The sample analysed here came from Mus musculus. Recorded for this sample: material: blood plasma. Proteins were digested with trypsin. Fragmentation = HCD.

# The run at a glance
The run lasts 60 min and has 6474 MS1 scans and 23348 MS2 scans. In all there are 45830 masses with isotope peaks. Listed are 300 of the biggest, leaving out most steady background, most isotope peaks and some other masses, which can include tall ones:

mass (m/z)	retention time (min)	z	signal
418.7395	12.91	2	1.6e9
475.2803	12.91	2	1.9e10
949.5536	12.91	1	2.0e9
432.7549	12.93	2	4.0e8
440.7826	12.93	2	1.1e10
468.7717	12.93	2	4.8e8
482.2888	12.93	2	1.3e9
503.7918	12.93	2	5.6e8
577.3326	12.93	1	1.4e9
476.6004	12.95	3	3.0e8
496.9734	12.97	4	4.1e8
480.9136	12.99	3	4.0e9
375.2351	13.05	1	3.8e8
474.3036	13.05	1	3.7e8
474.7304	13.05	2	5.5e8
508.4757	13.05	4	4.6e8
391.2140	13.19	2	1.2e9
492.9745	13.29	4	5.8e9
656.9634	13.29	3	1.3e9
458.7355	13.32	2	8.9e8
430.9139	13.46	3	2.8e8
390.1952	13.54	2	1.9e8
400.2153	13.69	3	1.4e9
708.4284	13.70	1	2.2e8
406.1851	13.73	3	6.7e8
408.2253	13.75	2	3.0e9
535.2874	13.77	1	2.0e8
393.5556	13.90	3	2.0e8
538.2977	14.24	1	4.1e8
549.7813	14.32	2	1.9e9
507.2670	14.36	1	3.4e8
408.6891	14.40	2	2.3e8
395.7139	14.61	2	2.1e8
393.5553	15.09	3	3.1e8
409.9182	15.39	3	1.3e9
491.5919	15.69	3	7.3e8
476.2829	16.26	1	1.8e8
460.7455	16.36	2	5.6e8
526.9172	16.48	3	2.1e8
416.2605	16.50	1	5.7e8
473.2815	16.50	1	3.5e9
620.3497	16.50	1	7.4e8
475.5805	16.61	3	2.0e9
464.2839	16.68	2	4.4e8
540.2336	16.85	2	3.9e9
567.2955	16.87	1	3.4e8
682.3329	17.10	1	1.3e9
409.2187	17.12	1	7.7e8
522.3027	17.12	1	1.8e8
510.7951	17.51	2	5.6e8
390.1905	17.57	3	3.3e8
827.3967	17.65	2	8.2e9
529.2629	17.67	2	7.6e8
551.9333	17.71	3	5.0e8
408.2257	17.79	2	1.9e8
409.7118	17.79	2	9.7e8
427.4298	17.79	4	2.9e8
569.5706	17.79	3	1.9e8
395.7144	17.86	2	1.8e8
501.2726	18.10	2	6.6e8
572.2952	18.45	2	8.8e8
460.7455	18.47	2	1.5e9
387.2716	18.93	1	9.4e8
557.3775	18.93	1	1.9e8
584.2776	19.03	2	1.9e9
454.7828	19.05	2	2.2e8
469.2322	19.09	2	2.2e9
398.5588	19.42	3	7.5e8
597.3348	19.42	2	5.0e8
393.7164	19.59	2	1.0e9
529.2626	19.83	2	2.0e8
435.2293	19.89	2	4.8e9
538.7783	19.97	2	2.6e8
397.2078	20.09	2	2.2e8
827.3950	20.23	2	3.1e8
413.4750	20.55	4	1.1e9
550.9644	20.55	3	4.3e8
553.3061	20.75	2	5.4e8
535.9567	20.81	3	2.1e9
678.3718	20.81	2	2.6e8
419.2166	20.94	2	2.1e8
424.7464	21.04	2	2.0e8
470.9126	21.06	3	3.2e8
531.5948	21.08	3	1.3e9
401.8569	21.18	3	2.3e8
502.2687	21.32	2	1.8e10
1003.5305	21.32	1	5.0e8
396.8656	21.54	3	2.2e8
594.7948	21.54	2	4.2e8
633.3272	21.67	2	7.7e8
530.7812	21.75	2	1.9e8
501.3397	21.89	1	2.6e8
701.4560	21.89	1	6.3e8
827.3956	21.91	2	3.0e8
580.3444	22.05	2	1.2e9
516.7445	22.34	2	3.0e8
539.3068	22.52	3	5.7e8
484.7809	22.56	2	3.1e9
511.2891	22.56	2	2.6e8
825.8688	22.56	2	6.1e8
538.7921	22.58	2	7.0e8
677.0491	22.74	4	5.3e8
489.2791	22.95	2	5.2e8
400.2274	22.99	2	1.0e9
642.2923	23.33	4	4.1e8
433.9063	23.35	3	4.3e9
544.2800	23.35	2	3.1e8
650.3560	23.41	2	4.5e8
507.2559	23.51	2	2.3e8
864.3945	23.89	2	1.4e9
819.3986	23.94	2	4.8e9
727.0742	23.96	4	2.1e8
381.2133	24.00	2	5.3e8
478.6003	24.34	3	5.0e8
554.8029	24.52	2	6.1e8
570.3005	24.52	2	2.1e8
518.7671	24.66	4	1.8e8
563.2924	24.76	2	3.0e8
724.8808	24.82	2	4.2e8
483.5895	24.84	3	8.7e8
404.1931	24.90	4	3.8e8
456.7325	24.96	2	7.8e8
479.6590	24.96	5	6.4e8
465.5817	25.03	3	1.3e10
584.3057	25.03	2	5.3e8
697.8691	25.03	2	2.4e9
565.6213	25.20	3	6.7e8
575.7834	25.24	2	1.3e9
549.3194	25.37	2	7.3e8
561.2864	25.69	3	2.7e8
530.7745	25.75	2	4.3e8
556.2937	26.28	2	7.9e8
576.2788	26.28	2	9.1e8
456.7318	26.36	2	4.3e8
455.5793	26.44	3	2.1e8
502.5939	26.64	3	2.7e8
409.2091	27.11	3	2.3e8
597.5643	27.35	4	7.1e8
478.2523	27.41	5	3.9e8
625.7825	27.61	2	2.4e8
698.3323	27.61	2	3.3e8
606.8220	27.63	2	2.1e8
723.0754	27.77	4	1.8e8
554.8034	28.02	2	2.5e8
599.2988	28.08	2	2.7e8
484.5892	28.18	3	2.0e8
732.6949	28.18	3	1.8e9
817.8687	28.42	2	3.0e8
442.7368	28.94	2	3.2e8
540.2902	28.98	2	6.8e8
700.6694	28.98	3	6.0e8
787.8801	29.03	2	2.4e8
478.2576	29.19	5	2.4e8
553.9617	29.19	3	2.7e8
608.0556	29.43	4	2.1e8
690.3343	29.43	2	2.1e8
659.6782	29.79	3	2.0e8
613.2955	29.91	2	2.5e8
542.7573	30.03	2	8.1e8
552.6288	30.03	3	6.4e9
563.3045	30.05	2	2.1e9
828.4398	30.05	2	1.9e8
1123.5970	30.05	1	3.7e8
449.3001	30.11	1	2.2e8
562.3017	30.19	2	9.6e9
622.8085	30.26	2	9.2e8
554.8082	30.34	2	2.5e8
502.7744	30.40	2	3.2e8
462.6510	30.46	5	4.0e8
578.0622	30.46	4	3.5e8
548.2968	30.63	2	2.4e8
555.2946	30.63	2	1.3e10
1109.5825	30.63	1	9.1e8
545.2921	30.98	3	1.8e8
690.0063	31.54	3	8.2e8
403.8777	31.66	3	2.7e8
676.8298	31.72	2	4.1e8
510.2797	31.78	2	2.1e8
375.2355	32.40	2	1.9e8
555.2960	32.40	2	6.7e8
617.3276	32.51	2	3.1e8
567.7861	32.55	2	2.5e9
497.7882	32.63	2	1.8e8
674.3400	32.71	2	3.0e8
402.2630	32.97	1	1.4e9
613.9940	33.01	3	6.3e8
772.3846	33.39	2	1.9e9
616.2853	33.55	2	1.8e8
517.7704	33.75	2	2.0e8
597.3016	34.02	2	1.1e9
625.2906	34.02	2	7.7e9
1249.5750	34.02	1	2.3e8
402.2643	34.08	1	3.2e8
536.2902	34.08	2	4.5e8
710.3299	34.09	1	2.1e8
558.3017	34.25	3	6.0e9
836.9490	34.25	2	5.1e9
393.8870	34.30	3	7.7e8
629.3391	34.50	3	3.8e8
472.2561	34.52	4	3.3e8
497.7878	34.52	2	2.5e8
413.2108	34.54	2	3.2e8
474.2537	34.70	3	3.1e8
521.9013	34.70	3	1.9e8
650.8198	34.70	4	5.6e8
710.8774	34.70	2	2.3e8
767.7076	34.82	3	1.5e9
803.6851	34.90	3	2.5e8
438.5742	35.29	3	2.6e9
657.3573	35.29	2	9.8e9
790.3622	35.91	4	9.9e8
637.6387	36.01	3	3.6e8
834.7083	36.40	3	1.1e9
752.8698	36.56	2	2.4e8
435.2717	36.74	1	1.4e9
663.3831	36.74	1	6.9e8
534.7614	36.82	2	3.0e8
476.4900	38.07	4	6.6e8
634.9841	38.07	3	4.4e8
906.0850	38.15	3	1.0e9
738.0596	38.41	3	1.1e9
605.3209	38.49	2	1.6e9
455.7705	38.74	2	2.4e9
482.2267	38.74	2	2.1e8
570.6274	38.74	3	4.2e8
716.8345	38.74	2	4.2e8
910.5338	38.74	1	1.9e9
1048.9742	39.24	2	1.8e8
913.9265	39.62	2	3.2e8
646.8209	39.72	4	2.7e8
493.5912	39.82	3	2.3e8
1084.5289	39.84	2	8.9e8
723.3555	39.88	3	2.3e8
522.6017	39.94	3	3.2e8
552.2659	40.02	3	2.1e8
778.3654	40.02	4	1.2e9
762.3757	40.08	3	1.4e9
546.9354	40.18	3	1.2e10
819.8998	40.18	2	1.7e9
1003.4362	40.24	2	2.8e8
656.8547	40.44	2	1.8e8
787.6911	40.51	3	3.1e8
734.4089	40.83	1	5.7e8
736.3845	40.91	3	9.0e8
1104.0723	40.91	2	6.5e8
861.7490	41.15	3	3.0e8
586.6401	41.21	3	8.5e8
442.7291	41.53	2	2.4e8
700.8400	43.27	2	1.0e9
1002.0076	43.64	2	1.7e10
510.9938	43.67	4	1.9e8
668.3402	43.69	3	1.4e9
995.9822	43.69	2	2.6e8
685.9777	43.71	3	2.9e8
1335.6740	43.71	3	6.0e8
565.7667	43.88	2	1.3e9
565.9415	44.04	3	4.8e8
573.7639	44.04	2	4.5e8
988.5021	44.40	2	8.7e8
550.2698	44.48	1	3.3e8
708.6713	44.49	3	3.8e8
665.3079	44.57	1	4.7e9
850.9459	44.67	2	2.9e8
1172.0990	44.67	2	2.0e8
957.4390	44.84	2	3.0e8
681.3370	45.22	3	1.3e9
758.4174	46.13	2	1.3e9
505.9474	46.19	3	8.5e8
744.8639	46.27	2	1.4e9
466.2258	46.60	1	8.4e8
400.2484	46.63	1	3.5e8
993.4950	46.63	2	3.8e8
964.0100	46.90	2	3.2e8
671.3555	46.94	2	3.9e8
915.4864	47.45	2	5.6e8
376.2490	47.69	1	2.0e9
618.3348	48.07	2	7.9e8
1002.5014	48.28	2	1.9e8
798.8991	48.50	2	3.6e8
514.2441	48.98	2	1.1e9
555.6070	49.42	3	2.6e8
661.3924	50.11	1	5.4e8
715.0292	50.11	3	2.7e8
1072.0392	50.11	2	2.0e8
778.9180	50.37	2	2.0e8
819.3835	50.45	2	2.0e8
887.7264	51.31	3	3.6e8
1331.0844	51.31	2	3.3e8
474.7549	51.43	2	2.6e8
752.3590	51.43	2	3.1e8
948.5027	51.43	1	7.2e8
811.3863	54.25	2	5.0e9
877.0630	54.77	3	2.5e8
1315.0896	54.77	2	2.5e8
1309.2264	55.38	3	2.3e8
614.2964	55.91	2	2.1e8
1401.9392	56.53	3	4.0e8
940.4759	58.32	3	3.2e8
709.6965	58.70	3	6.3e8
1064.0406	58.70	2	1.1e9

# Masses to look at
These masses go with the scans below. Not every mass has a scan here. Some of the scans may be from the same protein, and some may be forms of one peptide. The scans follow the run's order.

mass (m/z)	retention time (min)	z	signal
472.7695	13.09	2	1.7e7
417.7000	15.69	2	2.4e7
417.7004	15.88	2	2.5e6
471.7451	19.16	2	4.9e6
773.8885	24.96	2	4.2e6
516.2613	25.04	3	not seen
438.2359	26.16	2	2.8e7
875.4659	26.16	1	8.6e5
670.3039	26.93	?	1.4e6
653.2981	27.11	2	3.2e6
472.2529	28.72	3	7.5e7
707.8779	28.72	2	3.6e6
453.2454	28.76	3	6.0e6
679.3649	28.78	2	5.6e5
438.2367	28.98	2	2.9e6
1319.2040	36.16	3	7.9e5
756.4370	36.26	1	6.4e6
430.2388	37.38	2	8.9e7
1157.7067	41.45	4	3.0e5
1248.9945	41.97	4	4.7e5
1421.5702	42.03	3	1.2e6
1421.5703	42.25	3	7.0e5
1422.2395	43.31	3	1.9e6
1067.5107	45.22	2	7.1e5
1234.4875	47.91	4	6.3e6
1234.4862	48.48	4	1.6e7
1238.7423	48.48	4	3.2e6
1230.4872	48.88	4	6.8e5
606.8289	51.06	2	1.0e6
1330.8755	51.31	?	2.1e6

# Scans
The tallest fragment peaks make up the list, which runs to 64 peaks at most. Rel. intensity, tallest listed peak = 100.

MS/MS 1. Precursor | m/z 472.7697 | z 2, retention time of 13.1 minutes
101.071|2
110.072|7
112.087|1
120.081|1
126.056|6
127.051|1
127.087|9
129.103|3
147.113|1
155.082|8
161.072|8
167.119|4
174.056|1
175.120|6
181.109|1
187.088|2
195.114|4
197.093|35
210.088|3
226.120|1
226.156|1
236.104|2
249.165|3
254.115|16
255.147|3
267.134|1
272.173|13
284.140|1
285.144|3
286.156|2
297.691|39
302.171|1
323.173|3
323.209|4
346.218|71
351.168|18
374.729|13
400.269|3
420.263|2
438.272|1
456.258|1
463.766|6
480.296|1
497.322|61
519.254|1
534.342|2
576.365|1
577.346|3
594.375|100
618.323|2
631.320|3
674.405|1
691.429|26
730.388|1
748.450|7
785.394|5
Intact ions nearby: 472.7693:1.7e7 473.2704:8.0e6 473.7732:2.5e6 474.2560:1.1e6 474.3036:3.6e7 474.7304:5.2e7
Best match: VN(-17.03)GPPPKPR
P(correct): 75%
Identified fragments: y1 +R (175.120); y2 +P (272.173); y3 +K (400.269); y4 +P (497.322); y4++ (249.165); y5 +P (594.375); y5++ (297.691); y6 +P (691.429); y6++ (346.218); y7 +G (748.450); y7++ (374.729); b2 +VN(-17.03) (197.093); b3 +G (254.115); b4 +P (351.168); y2-NH3 (255.147); y4-NH3 (480.296); y5-NH3 (577.346); y6-NH3 (674.405); b3-H2O (236.104); a3 (226.120); a4 (323.173); precursor-H2O++ (463.766); GP-CO internal (127.087); GP internal (155.082); PP-CO internal (167.119); PP internal (195.114); PK internal (226.156); PPK internal (323.209); PPPK internal (420.263); imm(R-NH3) (112.087)

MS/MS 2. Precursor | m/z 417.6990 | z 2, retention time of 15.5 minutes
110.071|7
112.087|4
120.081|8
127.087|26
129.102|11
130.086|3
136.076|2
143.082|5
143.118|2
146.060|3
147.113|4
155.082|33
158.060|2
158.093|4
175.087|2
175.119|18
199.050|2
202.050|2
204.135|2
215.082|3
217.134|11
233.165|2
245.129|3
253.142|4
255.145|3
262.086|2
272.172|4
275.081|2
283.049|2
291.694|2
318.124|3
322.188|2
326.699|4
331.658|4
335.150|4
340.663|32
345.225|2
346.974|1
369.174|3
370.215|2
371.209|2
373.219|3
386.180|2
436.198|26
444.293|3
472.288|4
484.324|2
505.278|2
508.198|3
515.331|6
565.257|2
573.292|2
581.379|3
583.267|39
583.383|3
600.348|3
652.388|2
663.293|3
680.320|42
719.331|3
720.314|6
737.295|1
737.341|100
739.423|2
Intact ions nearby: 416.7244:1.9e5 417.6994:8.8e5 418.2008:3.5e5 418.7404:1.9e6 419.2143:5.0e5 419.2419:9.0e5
Best match: PGPFTC(+57.02)R
P(correct): 99%
Identified fragments: y1 +R (175.119); y2 +C(+57.02) (335.150); y3 +T (436.198); y4 +F (583.267); y5 +P (680.320); y5++ (340.663); y6 +G (737.341); y6++ (369.174); b2 +PG (155.082); y1-NH3 (158.093); y2-NH3 (318.124); y4-H2O (565.257); y5-NH3 (663.293); y5-H2O++ (331.658); y6-H2O (719.331); y6-NH3 (720.314); a2 (127.087); PF-CO internal (217.134); PF internal (245.129); TC(+57.02) internal (262.086); imm(R-NH3) (112.087); imm(F) (120.081)

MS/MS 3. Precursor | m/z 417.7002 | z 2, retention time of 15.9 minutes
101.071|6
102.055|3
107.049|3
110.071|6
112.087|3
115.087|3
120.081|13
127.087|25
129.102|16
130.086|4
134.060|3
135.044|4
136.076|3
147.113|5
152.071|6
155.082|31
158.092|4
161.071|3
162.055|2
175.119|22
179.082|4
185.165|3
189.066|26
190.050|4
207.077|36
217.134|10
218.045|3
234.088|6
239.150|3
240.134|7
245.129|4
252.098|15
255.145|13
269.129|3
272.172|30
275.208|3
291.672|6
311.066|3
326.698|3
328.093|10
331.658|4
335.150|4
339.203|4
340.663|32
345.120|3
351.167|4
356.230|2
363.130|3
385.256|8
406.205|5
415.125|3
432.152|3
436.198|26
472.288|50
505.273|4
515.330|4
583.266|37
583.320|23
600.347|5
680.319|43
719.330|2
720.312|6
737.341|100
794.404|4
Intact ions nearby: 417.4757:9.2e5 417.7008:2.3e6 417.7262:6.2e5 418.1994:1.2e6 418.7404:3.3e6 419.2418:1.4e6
Same precursor as scan 2 and at about the same time. Shared peaks include that scan's b2, y1, y2, y3, y4, y5, y5++ and y6.
Best match: PGPFTC(+57.02)R
P(correct): 99%
Identified fragments: y1 +R (175.119); y2 +C(+57.02) (335.150); y3 +T (436.198); y4 +F (583.266); y5 +P (680.319); y5++ (340.663); y6 +G (737.341); b2 +PG (155.082); y1-NH3 (158.092); y5-H2O++ (331.658); y6-H2O (719.330); y6-NH3 (720.312); a2 (127.087); PF-CO internal (217.134); PF internal (245.129); imm(R-NH3) (112.087); imm(F) (120.081)

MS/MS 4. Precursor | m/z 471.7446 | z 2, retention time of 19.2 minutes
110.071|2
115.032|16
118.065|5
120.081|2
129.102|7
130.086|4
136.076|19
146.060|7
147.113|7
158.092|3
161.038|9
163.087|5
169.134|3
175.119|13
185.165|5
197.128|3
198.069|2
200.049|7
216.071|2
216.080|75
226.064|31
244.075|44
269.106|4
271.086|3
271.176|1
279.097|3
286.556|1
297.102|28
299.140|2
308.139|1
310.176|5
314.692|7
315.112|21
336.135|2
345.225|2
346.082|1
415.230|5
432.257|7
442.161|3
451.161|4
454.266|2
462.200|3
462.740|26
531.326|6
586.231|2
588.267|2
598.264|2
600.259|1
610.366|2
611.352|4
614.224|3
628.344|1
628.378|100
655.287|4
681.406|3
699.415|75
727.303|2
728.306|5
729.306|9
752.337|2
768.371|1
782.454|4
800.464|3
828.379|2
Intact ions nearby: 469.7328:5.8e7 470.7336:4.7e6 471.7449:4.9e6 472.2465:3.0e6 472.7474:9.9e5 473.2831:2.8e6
Best match: C(+57.02)T(-18.01)APVSGLR
P(correct): 90%
Identified fragments: y1 +R (175.119); y3 +GL (345.225); y4 +S (432.257); y5 +V (531.326); y6 +P (628.378); y6++ (314.692); y7 +A (699.415); y8 +T(-18.01) (782.454); b2 +C(+57.02)T(-18.01) (244.075); b3 +A (315.112); b6 +PVS (598.264); b7 +G (655.287); b8 +L (768.371); y1-NH3 (158.092); y2-NH3 (271.176); y4-NH3 (415.230); y6-H2O (610.366); y6-NH3 (611.352); y7-H2O (681.406); b2-H2O (226.064); b3-H2O (297.102); a2 (216.080); precursor-H2O++ (462.740); PV-CO internal (169.134); PV internal (197.128); PVSGL internal (454.266)

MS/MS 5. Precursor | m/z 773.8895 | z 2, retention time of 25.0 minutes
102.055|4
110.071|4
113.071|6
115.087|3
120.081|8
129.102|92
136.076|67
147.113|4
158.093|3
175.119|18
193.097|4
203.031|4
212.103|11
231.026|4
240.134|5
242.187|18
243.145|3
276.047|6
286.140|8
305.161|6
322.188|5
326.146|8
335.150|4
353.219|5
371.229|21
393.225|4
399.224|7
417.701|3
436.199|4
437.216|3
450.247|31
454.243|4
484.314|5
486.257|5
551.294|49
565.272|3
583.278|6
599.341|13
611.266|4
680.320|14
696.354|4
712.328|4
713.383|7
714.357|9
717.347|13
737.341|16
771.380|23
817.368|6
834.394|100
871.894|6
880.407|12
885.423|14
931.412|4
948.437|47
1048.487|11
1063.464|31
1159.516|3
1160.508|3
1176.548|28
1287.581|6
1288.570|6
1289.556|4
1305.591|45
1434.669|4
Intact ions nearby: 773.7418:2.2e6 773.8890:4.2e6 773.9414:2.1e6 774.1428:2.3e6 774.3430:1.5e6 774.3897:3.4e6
Compared with scan 3, the neutral mass is about 712.38 Da heavier. The peaks in common include that scan's y1, y2, y3, y5 and y6.
Best match: LKELDNPGPFTC(+57.02)R
P(correct): 99%
Identified fragments: y1 +R (175.119); y2 +C(+57.02) (335.150); y3 +T (436.199); y5 +PF (680.320); y6 +G (737.341); y7 +P (834.394); y7++ (417.701); y8 +N (948.437); y9 +D (1063.464); y10 +L (1176.548); y11 +E (1305.591); y12++ +K (717.347); b2 +LK (242.187); b3 +E (371.229); b4 +L (484.314); b5 +D (599.341); b6 +N (713.383); y1-NH3 (158.093); y7-NH3 (817.368); y8-NH3 (931.412); y10-NH3 (1159.516); y11-H2O (1287.581); y11-NH3 (1288.570); b3-H2O (353.219); b6-NH3 (696.354); NP internal (212.103); KELD internal (486.257); imm(E) (102.055); imm(F) (120.081)

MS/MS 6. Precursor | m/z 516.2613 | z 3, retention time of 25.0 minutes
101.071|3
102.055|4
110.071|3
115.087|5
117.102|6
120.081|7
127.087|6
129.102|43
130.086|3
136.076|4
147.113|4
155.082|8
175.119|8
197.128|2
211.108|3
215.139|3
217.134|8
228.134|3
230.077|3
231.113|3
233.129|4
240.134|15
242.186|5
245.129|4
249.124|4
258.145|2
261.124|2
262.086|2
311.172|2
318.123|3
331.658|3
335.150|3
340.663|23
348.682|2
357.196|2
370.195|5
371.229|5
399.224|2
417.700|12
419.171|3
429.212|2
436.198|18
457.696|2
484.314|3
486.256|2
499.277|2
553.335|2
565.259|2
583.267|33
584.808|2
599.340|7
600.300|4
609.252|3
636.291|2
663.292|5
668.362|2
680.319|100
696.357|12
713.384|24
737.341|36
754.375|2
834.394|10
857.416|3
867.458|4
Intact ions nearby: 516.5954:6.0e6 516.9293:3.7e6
The same neutral mass as scan 5, at another charge and at about the same time. Shared peaks include that scan's b6, y1, y2, y3, y5, y6, y7 and y7++.
Best match: LKELDNPGPFTC(+57.02)R
P(correct): 98%
Identified fragments: y1 +R (175.119); y2 +C(+57.02) (335.150); y3 +T (436.198); y4 +F (583.267); y5 +P (680.319); y5++ (340.663); y6 +G (737.341); y7 +P (834.394); y7++ (417.700); b2 +LK (242.186); b3 +E (371.229); b4 +L (484.314); b5 +D (599.340); b6 +N (713.384); b6++ (357.196); b8 +PG (867.458); y2-NH3 (318.123); y3-NH3 (419.171); y4-H2O (565.259); y5-NH3 (663.292); y5-H2O++ (331.658); b6-NH3 (696.357); b6-NH3++ (348.682); PG-CO internal (127.087); PG internal (155.082); PF-CO internal (217.134); DN internal (230.077); FT-H2O internal (231.113); KE-H2O internal (240.134); PF internal (245.129); FT internal (249.124); KE internal (258.145); TC(+57.02) internal (262.086); KELD internal (486.256); imm(E) (102.055); imm(F) (120.081)

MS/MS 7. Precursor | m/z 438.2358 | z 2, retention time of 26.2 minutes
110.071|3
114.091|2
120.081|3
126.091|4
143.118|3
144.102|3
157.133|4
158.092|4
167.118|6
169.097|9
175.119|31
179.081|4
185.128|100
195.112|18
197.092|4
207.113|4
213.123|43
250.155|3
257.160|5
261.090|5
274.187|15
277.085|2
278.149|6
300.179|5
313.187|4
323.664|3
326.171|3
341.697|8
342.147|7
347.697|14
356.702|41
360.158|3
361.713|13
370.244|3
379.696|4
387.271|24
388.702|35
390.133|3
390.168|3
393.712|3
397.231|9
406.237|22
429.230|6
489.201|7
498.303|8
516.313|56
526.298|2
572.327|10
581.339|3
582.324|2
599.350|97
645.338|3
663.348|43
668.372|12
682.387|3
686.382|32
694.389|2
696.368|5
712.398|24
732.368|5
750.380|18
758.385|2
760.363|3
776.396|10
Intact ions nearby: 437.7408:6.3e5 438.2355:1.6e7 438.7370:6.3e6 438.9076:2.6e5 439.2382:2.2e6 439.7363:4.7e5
Best match: (+26.02)-VSM(+15.99)ELVR
P(correct): 85%
Identified fragments: y1 +R (175.119); y2 +V (274.187); y3 +L (387.271); y4 +E (516.313); y5 +M(+15.99) (663.348); y6 +S (750.380); b1 +(+26.02)-V (126.091); b2 +S (213.123); b3 +M(+15.99) (360.158); b4 +E (489.201); y1-NH3 (158.092); y2-NH3 (257.160); y3-NH3 (370.244); y4-H2O (498.303); y5-CH4SO (599.350); y5-H2O (645.338); y5-NH3++ (323.664); y6-CH4SO (686.382); y6-H2O (732.368); b2-H2O (195.112); b3-H2O (342.147); a2 (185.128); precursor-CH4SO++ (406.237); precursor-H2O++ (429.230); M(+15.99)E internal (277.085); M(+15.99)EL internal (390.168)

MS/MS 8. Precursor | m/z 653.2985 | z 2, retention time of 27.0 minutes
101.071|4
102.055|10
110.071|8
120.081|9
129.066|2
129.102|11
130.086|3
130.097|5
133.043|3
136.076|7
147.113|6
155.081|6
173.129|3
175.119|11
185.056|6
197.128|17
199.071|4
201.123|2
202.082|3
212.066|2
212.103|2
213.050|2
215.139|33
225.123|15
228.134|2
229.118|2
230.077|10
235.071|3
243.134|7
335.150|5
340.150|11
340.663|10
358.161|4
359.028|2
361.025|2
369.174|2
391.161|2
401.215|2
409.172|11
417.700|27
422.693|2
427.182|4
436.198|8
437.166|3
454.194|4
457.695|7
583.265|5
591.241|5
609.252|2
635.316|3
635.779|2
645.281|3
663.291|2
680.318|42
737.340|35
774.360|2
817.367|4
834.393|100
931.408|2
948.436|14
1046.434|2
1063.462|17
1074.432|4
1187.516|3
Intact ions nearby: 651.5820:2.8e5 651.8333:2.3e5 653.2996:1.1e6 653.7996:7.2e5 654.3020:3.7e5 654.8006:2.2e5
Relative to scan 6, the neutral mass is about 241.18 Da lighter. Shared peaks include that scan's y2, y3, y4, y5, y5++, y6, y7 and y7++. Shifted by that mass: scan 6's b4 to 243.134 (b2 here), b5 to 358.161 (b3 here).
Best match: ELDNPGPFTC(+57.02)R
P(correct): 99%
Identified fragments: y1 +R (175.119); y2 +C(+57.02) (335.150); y3 +T (436.198); y4 +F (583.265); y5 +P (680.318); y5++ (340.663); y6 +G (737.340); y6++ (369.174); y7 +P (834.393); y7++ (417.700); y8 +N (948.436); y9 +D (1063.462); b2 +EL (243.134); b3 +D (358.161); y5-NH3 (663.291); y7-NH3 (817.367); y8-NH3 (931.408); y9-NH3 (1046.434); b2-H2O (225.123); b3-H2O (340.150); b4-H2O (454.194); b6-NH3 (609.252); a1 (102.055); a2 (215.139); PG internal (155.081); LD-CO internal (201.123); DN-CO internal (202.082); NP internal (212.103); LD internal (229.118); DN internal (230.077); imm(F) (120.081); imm(C(cam)) (133.043)

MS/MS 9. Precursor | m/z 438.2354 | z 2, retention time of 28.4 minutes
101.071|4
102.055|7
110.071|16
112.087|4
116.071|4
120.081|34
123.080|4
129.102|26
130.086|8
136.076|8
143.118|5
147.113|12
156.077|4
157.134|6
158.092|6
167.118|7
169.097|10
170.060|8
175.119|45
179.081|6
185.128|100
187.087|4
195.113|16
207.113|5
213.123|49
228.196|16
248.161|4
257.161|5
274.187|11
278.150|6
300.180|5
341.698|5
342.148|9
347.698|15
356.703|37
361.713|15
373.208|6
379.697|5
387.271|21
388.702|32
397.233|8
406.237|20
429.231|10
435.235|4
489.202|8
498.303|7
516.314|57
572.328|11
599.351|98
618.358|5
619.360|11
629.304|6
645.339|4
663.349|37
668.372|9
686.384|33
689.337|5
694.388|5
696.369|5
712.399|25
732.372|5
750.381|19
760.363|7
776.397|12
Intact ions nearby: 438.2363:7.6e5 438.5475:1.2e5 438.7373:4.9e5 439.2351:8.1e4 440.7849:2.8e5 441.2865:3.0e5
Same precursor as scan 7, but 2 min later. The peaks in common include that scan's b2, b4, y1, y2, y3, y4, y5 and y6.
Best match: (+26.02)-VSM(+15.99)ELVR
P(correct): 80%
Identified fragments: y1 +R (175.119); y2 +V (274.187); y3 +L (387.271); y4 +E (516.314); y5 +M(+15.99) (663.349); y6 +S (750.381); b2 +(+26.02)-VS (213.123); b4 +M(+15.99)E (489.202); y1-NH3 (158.092); y2-NH3 (257.161); y4-H2O (498.303); y5-CH4SO (599.351); y5-H2O (645.339); y6-CH4SO (686.384); y6-H2O (732.372); b2-H2O (195.113); b3-H2O (342.148); a2 (185.128); precursor-CH4SO++ (406.237); precursor-H2O++ (429.231); imm(E) (102.055); imm(R-NH3) (112.087)

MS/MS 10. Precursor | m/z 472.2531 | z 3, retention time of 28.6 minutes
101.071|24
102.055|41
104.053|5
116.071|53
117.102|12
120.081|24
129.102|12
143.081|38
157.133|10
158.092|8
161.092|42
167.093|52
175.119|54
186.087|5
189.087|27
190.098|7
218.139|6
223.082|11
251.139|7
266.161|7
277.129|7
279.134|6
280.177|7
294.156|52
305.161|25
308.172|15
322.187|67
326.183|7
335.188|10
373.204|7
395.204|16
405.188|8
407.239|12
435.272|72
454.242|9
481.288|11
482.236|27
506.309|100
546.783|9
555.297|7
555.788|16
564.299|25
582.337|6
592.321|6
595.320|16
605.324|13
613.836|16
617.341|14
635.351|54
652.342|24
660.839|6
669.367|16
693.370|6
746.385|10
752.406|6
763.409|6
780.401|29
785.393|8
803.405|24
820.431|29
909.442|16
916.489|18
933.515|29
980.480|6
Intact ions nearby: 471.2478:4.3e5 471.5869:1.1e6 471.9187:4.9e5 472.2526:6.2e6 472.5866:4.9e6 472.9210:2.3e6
Best match: STVH(+57.02)LGQEAIFR
P(correct): 90%
Identified fragments: y1 +R (175.119); y2 +F (322.187); y3 +I (435.272); y3++ (218.139); y4 +A (506.309); y5 +E (635.351); y6 +Q (763.409); y7 +G (820.431); y8 +L (933.515); y9++ +H(+57.02) (564.299); y10++ +V (613.836); b2 +ST (189.087); b4 +VH(+57.02) (482.236); b5 +L (595.320); b6 +G (652.342); b7 +Q (780.401); b8 +E (909.442); b9 +A (980.480); y1-NH3 (158.092); y2-NH3 (305.161); y5-H2O (617.341); y6-NH3 (746.385); y6-H2O++ (373.204); y7-NH3 (803.405); y8-NH3 (916.489); y9-H2O++ (555.297); y9-NH3++ (555.788); y10-NH3++ (605.324); a2 (161.092); a4 (454.242); a7 (752.406); GQ internal (186.087); VH(+57.02)-CO internal (266.161); H(+57.02)L-CO internal (280.177); VH(+57.02) internal (294.156); H(+57.02)L internal (308.172); TVH(+57.02) internal (395.204); VH(+57.02)L internal (407.239); imm(Q) (101.071); imm(E) (102.055); imm(F) (120.081)

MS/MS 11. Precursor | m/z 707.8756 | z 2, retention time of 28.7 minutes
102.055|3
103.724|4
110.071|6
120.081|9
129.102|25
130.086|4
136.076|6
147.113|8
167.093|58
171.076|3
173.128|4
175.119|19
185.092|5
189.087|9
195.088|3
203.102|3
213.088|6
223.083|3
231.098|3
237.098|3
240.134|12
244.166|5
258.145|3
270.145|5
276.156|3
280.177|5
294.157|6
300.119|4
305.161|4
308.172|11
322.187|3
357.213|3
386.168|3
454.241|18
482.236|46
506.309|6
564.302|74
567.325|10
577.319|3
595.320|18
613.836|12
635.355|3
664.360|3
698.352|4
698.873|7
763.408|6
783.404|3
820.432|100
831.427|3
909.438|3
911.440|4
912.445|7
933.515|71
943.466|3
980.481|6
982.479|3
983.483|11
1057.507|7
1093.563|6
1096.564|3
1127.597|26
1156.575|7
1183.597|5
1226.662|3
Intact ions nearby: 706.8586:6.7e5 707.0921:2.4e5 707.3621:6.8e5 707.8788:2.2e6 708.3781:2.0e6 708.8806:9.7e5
The same neutral mass as scan 10, at another charge and at about the same time. Recurring here: that scan's y2, y4, y5, y6, y7, y8, y9++ and y10++.
Best match: STVH(+57.02)LGQEAIFR
P(correct): 90%
Identified fragments: y1 +R (175.119); y2 +F (322.187); y4 +AI (506.309); y5 +E (635.355); y6 +Q (763.408); y7 +G (820.432); y8 +L (933.515); y9 +H(+57.02) (1127.597); y9++ (564.302); y10 +V (1226.662); y10++ (613.836); y11++ +T (664.360); b2 +ST (189.087); b4 +VH(+57.02) (482.236); b5 +L (595.320); b8 +GQE (909.438); b9 +A (980.481); b10 +I (1093.563); y2-NH3 (305.161); b2-H2O (171.076); b3-H2O (270.145); a4 (454.241); a5 (567.325); precursor-H2O++ (698.873); H(+57.02)L-CO internal (280.177); VH(+57.02) internal (294.157); H(+57.02)L internal (308.172); GQEA internal (386.168); imm(E) (102.055); imm(H) (110.071); imm(F) (120.081)

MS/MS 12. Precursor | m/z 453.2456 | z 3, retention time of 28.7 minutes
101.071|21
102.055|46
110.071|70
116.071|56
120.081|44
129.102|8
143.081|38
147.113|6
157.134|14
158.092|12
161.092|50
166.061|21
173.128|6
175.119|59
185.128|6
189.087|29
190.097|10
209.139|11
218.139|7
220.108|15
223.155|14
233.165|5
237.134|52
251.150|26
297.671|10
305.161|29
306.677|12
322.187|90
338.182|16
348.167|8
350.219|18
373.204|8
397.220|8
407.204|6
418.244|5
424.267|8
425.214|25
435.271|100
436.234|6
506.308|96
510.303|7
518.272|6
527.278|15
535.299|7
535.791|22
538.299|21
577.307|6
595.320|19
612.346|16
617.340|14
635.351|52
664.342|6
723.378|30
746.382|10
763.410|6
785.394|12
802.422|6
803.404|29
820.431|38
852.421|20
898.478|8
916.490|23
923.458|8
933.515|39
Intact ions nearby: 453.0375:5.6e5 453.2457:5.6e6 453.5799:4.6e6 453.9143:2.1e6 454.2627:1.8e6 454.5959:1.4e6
Against scan 11, this peptide measures about 57.02 Da lighter. The peaks in common include that scan's b2, y1, y2, y4, y5, y6, y7 and y8. Moved by the same mass, divided by the ion's charge: scan 11's b4 to 425.214, b5 to 538.299, b8 to 852.421, b9 to 923.458, y9++ to 535.791.
Best match: STVHLGQEAIFR
P(correct): 99%
Identified fragments: y1 +R (175.119); y2 +F (322.187); y3 +I (435.271); y3++ (218.139); y4 +A (506.308); y5 +E (635.351); y6 +Q (763.410); y7 +G (820.431); y8 +L (933.515); y9++ +H (535.791); b2 +ST (189.087); b4 +VH (425.214); b5 +L (538.299); b6 +G (595.320); b7 +Q (723.378); b8 +E (852.421); b9 +A (923.458); y1-NH3 (158.092); y2-NH3 (305.161); y3-NH3 (418.244); y5-H2O (617.340); y6-NH3 (746.382); y6-H2O++ (373.204); y7-H2O (802.422); y7-NH3 (803.404); y8-NH3 (916.490); y9-NH3++ (527.278); b4-H2O (407.204); b6-H2O (577.307); a2 (161.092); a4 (397.220); a5 (510.303); AI-CO internal (157.134); AI internal (185.128); VH-CO internal (209.139); HL-CO internal (223.155); VH internal (237.134); HL internal (251.150); TVH internal (338.182); VHL internal (350.219); HLGQ internal (436.234); imm(Q) (101.071); imm(E) (102.055); imm(H) (110.071); imm(F) (120.081)

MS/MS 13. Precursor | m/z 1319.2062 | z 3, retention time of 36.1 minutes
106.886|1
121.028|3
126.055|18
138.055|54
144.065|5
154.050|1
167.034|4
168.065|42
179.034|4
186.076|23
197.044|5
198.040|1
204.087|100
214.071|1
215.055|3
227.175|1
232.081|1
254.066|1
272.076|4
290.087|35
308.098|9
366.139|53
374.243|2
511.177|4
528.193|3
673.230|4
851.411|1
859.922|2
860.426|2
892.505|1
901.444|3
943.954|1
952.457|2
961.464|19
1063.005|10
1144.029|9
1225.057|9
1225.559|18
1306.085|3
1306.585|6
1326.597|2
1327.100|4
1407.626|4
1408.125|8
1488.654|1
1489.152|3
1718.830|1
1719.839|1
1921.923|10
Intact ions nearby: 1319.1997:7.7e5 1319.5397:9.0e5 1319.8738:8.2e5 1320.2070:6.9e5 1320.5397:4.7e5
Best match: LLFVGPQHAGN(+2236.76)YSC(+57.02)R
P(correct): 90%
Identified fragments: b2 +LL (227.175); b3 +F (374.243); b8 (892.505); oxonium HexNAc fragment (138.055); oxonium HexNAc fragment (144.065); oxonium HexNAc-2H2O (168.065); oxonium HexNAc-H2O (186.076); oxonium HexNAc (204.087); oxonium NeuGc-H2O (290.087); oxonium NeuGc (308.098); oxonium HexHexNAc (366.139); oxonium Hex2HexNAc (528.193); Y0++ (859.922); Y1++ (961.464); Y2++ (1063.005); Y3++ (1144.029); Y4++ (1225.057); Y5++ (1306.085); Y0 (1718.830); Y1 (1921.923); Y0++ M+1 (860.426); Y4++ M+1 (1225.559); Y5++ M+1 (1306.585); Y0 M+1 (1719.839)

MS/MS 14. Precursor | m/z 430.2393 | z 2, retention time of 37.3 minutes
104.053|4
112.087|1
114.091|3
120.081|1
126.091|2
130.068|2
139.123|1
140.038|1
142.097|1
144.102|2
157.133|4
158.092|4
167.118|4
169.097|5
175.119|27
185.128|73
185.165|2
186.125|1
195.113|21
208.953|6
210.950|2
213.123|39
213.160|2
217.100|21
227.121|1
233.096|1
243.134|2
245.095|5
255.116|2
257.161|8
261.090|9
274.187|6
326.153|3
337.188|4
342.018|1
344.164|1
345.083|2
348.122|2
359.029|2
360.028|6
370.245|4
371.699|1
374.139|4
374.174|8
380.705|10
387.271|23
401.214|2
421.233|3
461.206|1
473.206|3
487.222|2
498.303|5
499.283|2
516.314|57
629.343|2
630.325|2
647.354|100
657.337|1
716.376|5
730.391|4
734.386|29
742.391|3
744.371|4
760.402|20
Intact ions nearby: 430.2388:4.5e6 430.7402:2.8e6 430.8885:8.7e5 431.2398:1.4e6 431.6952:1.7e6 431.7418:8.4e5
Compared with scan 7, this peptide measures about 15.99 Da lighter. The peaks in common include scan 7's b1, b2, y1, y2, y3 and y4. Moved by the same mass: that scan's b3 to 344.164, b4 to 473.206, y5 to 647.354, y6 to 734.386.
Best match: (+26.02)-VSMELVR
P(correct): 80%
Identified fragments: y1 +R (175.119); y2 +V (274.187); y3 +L (387.271); y4 +E (516.314); y5 +M (647.354); y6 +S (734.386); b1 +(+26.02)-V (126.091); b2 +S (213.123); b3 +M (344.164); b4 +E (473.206); y1-NH3 (158.092); y2-NH3 (257.161); y3-NH3 (370.245); y4-H2O (498.303); y4-NH3 (499.283); y5-H2O (629.343); y5-NH3 (630.325); y6-H2O (716.376); b2-H2O (195.113); b3-H2O (326.153); a2 (185.128); precursor-H2O++ (421.233); LV-CO internal (185.165); LV internal (213.160); ME-CO internal (233.096); EL internal (243.134); ME internal (261.090); SME internal (348.122); MEL internal (374.174); SMEL internal (461.206); imm(M) (104.053); imm(R-NH3) (112.087)

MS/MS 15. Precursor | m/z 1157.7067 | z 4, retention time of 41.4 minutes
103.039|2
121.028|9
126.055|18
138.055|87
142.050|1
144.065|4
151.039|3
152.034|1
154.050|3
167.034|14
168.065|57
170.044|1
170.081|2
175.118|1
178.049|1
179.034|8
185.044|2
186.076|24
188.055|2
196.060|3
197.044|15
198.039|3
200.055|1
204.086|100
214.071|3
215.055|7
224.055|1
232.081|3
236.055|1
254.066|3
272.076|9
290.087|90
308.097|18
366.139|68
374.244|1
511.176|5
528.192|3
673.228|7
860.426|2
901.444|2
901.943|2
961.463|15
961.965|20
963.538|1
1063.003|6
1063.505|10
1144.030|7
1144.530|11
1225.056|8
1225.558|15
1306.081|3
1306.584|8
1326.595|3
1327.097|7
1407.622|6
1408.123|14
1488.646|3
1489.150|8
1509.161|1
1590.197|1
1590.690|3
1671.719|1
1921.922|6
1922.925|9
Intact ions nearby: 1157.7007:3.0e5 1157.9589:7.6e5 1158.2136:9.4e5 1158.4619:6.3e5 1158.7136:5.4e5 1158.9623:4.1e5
Best match: LLFVGPQHAGN(+2908.98)YSC(+57.02)R
P(correct): 90%
Identified fragments: y1 +R (175.118); b3 +LLF (374.244); b9 (963.538); oxonium HexNAc fragment (138.055); oxonium HexNAc fragment (144.065); oxonium HexNAc-2H2O (168.065); oxonium HexNAc-H2O (186.076); oxonium HexNAc (204.086); oxonium NeuGc-H2O (290.087); oxonium NeuGc (308.097); oxonium HexHexNAc (366.139); oxonium Hex2HexNAc (528.192); Y1++ (961.463); Y2++ (1063.003); Y3++ (1144.030); Y4++ (1225.056); Y5++ (1306.081); Y1 (1921.922); Y1++ M+1 (961.965); Y2++ M+1 (1063.505); Y3++ M+1 (1144.530); Y4++ M+1 (1225.558); Y5++ M+1 (1306.584); Y1 M+1 (1922.925)

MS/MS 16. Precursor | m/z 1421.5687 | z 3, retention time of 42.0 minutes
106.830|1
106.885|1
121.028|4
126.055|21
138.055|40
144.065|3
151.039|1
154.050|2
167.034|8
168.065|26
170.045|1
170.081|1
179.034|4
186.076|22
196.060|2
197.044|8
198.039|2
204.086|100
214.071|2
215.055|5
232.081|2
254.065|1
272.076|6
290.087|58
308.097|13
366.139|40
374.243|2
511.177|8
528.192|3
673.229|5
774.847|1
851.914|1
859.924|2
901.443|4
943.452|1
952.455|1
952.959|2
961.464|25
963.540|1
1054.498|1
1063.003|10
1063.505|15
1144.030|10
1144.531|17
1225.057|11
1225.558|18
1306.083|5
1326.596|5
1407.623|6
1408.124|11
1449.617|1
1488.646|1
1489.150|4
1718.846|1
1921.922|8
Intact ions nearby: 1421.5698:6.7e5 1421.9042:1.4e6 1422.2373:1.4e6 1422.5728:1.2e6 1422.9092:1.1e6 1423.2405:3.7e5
Best match: unidentified

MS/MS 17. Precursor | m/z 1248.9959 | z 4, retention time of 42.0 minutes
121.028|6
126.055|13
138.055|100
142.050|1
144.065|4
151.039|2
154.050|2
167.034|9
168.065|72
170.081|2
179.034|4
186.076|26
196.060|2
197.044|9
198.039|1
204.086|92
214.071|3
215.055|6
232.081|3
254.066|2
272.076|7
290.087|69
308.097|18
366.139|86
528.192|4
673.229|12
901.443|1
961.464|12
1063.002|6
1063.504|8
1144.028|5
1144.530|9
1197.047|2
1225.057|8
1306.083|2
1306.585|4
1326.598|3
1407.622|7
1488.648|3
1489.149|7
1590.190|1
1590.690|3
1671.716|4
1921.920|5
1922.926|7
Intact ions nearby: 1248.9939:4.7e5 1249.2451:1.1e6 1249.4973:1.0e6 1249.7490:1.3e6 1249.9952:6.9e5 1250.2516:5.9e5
Best match: no peptide assigned

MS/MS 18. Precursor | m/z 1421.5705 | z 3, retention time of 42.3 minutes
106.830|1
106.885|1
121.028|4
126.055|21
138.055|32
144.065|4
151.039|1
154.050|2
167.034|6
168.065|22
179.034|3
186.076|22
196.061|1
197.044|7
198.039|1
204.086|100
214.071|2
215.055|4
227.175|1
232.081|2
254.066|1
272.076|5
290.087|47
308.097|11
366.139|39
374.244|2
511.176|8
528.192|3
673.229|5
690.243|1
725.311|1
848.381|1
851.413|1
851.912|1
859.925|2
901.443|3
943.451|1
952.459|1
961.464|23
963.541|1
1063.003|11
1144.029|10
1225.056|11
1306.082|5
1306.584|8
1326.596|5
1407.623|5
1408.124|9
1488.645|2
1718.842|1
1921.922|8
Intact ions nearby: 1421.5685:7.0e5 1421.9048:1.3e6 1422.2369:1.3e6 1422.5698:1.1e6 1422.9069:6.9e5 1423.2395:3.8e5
Best match: LLFVGPQHAGN(+2543.85)YSC(+57.02)R
P(correct): 90%
Identified fragments: b2 +LL (227.175); b3 +F (374.244); b9 (963.541); oxonium HexNAc fragment (138.055); oxonium HexNAc fragment (144.065); oxonium HexNAc-2H2O (168.065); oxonium HexNAc-H2O (186.076); oxonium HexNAc (204.086); oxonium NeuGc-H2O (290.087); oxonium NeuGc (308.097); oxonium HexHexNAc (366.139); oxonium Hex2HexNAc (528.192); Y0++ (859.925); Y1++ (961.464); Y2++ (1063.003); Y3++ (1144.029); Y4++ (1225.056); Y5++ (1306.082); Y0 (1718.842); Y1 (1921.922); Y5++ M+1 (1306.584)

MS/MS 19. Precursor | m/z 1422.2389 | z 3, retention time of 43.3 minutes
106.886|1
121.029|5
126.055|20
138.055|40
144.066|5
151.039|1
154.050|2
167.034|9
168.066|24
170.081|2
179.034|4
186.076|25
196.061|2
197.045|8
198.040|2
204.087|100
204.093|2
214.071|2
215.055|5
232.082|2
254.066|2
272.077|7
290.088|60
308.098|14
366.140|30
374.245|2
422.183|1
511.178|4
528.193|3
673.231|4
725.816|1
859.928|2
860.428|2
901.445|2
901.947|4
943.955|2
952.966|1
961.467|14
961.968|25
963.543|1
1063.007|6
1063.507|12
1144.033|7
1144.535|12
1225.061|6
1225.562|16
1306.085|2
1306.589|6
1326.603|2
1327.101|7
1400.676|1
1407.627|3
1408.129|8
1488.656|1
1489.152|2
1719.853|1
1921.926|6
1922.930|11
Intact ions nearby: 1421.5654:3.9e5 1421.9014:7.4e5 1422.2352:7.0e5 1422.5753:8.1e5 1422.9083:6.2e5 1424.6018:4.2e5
Best match: LLFVGPQHAGN(+2543.85)YSC(+57.02)R isolated at M+2
P(correct): 90%
Identified fragments: y3 +SC(+57.02)R (422.183); b3 +LLF (374.245); b9 (963.543); oxonium HexNAc fragment (138.055); oxonium HexNAc fragment (144.066); oxonium HexNAc-2H2O (168.066); oxonium HexNAc-H2O (186.076); oxonium HexNAc (204.087); oxonium NeuGc-H2O (290.088); oxonium NeuGc (308.098); oxonium HexHexNAc (366.140); oxonium Hex2HexNAc (528.193); Y0++ (859.928); Y1++ (961.467); Y2++ (1063.007); Y3++ (1144.033); Y4++ (1225.061); Y5++ (1306.085); Y1 (1921.926); Y0++ M+1 (860.428); Y1++ M+1 (961.968); Y2++ M+1 (1063.507); Y3++ M+1 (1144.535); Y4++ M+1 (1225.562); Y5++ M+1 (1306.589); Y1 M+1 (1922.930)

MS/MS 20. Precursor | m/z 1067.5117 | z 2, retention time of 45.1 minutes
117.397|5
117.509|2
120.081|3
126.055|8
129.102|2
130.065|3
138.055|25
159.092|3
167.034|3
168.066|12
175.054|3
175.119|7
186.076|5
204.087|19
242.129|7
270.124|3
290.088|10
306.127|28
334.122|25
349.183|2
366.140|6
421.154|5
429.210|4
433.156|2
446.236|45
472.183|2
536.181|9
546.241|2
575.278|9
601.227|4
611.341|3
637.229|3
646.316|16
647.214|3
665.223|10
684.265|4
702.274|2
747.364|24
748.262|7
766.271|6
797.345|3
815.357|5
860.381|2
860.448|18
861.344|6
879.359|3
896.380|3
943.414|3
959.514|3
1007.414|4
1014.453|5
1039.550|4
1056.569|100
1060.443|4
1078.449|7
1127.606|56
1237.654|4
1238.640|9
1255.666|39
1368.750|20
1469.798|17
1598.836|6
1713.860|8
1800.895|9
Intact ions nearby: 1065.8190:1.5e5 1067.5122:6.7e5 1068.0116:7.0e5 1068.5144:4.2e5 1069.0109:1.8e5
Best match: M(+15.99)WSDETLQAPVLTAEPSSR
P(correct): 70%
Runners-up: MW(+15.99)SDETLQAPVLTAEPSSR (30%)
The doubt is over which residue is modified.
Identified fragments for the first candidate: y1 +R (175.119); y3 +SS (349.183); y4 +P (446.236); y5 +E (575.278); y6 +A (646.316); y7 +T (747.364); y8 +L (860.448); y9 +V (959.514); y10 +P (1056.569); y11 +A (1127.606); y12 +Q (1255.666); y13 +L (1368.750); y14 +T (1469.798); y15 +E (1598.836); y16 +D (1713.860); y17 +S (1800.895); b2 +M(+15.99)W (334.122); b3 +S (421.154); b4 +D (536.181); b5 +E (665.223); b6 +T (766.271); b7 +L (879.359); b8 +Q (1007.414); b9 +A (1078.449); y4-NH3 (429.210); y10-NH3 (1039.550); y12-H2O (1237.654); y12-NH3 (1238.640); b2-CH4SO (270.124); b4-CH4SO (472.183); b5-CH4SO (601.227); b5-H2O (647.214); b6-CH4SO (702.274); b6-H2O (748.262); b7-CH4SO (815.357); b7-H2O (861.344); b8-CH4SO (943.414); b9-CH4SO (1014.453); b9-H2O (1060.443); a2 (306.127); a5 (637.229); SDET internal (433.156); PVLTAE internal (611.341); imm(W) (159.092)

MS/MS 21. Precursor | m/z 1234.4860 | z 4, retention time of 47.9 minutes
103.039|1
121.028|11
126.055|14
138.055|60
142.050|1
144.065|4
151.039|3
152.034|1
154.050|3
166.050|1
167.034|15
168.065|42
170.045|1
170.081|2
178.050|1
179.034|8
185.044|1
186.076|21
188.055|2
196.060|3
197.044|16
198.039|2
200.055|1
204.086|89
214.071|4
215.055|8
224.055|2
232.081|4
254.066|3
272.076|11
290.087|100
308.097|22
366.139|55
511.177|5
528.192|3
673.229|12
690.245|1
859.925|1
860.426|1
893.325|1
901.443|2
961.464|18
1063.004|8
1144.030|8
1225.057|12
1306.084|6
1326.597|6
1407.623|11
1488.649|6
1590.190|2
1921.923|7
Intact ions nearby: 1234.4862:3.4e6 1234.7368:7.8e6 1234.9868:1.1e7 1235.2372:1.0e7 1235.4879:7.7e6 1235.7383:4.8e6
Best match: no confident match

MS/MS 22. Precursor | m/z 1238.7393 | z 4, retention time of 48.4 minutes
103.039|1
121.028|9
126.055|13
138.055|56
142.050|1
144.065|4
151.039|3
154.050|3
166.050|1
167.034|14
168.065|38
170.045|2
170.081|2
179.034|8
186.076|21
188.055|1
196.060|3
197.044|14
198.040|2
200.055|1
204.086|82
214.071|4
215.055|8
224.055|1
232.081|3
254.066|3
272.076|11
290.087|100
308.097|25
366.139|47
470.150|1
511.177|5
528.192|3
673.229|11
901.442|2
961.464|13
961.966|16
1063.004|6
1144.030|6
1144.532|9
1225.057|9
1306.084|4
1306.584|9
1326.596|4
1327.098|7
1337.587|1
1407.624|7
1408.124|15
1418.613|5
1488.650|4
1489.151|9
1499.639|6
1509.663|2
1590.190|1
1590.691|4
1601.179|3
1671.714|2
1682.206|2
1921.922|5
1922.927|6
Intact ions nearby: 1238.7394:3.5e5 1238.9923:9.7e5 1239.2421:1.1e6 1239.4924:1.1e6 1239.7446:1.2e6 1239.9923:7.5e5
Best match: unidentified

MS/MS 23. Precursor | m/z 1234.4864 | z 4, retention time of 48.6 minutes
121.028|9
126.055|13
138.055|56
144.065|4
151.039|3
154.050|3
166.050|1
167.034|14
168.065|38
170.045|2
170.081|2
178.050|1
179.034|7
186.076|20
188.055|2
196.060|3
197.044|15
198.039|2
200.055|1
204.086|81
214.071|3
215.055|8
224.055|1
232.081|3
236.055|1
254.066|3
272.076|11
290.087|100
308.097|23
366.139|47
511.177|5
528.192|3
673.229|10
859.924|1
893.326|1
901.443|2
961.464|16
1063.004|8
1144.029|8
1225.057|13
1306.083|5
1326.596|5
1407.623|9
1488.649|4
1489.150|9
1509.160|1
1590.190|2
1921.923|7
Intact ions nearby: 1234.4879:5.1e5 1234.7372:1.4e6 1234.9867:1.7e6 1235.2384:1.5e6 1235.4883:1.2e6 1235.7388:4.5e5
Best match: no confident match

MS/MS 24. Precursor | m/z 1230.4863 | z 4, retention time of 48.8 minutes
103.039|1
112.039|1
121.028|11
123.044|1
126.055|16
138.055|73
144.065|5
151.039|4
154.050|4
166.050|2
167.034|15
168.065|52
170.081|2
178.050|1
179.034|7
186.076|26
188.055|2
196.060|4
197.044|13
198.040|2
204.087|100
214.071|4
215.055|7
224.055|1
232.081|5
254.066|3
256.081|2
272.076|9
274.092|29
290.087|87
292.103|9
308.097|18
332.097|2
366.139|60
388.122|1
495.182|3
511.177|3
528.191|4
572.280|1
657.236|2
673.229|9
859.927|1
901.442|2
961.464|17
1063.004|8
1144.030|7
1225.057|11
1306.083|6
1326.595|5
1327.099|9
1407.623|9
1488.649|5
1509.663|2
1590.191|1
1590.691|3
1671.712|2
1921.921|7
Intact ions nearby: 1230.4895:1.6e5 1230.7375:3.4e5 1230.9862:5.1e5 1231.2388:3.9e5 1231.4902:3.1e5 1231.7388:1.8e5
Best match: no reliable match

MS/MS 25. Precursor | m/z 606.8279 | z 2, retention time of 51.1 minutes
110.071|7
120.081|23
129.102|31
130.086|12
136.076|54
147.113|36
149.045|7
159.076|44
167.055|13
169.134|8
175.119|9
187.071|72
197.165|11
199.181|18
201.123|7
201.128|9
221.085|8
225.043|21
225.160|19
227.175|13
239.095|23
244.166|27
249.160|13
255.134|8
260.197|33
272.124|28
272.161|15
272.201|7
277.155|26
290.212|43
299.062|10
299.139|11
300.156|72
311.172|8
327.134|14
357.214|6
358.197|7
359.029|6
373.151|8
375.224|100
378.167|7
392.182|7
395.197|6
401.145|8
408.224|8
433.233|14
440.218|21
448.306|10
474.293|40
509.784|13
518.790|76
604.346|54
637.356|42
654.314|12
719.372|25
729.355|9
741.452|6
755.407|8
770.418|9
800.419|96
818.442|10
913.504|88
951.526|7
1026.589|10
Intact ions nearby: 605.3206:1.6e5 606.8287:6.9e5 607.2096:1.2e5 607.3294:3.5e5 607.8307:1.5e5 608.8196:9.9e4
Best match: DAILYYVN(+0.98)LK
P(correct): 99%
Identified fragments: y1 +K (147.113); y2 +L (260.197); y3 +N(+0.98) (375.224); y4 +V (474.293); y5 +Y (637.356); y6 +Y (800.419); y7 +L (913.504); y8 +I (1026.589); b2 +DA (187.071); b3 +I (300.156); y1-H2O (129.102); y1-NH3 (130.086); y3-H2O (357.214); y3-NH3 (358.197); a2 (159.076); a3 (272.161); IL-CO internal (199.181); IL internal (227.175); LY-CO internal (249.160); LY internal (277.155); YY-CO internal (299.139); YY internal (327.134); YVN(+0.98) internal (378.167); LYY internal (440.218); imm(Y) (136.076)

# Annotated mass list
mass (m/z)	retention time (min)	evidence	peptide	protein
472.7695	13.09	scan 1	VN(-17.03)GPPPKPR (uncertain)	A1bg, if the peptide is right
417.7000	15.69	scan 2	PGPFTC(+57.02)R	A1bg
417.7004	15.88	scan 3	PGPFTC(+57.02)R	A1bg
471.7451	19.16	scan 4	C(+57.02)T(-18.01)APVSGLR	A1bg
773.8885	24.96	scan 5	LKELDNPGPFTC(+57.02)R	A1bg
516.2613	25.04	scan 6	LKELDNPGPFTC(+57.02)R	A1bg
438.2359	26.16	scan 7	(+26.02)-VSM(+15.99)ELVR	A1bg
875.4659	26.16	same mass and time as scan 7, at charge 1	(+26.02)-VSM(+15.99)ELVR	A1bg
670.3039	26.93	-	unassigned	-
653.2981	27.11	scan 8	ELDNPGPFTC(+57.02)R	A1bg
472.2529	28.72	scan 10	STVH(+57.02)LGQEAIFR	A1bg
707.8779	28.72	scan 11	STVH(+57.02)LGQEAIFR	A1bg
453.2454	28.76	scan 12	STVHLGQEAIFR	A1bg
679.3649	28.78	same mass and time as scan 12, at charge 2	STVHLGQEAIFR	A1bg
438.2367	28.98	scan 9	(+26.02)-VSM(+15.99)ELVR (uncertain)	A1bg, if the peptide is right
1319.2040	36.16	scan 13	LLFVGPQHAGN(+2236.76)YSC(+57.02)R	A1bg
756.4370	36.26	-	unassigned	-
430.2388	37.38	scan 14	(+26.02)-VSMELVR (uncertain)	A1bg, if the peptide is right
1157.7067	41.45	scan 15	LLFVGPQHAGN(+2908.98)YSC(+57.02)R	A1bg
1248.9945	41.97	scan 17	unassigned	-
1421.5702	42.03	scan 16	unassigned	-
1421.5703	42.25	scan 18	LLFVGPQHAGN(+2543.85)YSC(+57.02)R	A1bg
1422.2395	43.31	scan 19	LLFVGPQHAGN(+2543.85)YSC(+57.02)R isolated at M+2	A1bg
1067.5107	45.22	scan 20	M(+15.99)WSDETLQAPVLTAEPSSR (site uncertain)	A1bg
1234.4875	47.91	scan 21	unassigned	-
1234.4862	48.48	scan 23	unassigned	-
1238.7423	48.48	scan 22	unassigned	-
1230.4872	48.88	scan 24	unassigned	-
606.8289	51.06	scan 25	DAILYYVN(+0.98)LK	A1bg
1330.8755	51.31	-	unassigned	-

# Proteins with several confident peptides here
- Scans 2, 3, 4, 5, 6, 7, 8, 10, 11, 12, 13, 15, 18, 19, 20 and 25: 9 peptides of Alpha-1B-glycoprotein (A1bg, Q19LI2). These scans cover residues 273-293, 313-331, 343-351, 429-440, 448-454 and 475-489 of its 512 residues. Scans 1, 9 and 14 may belong here too.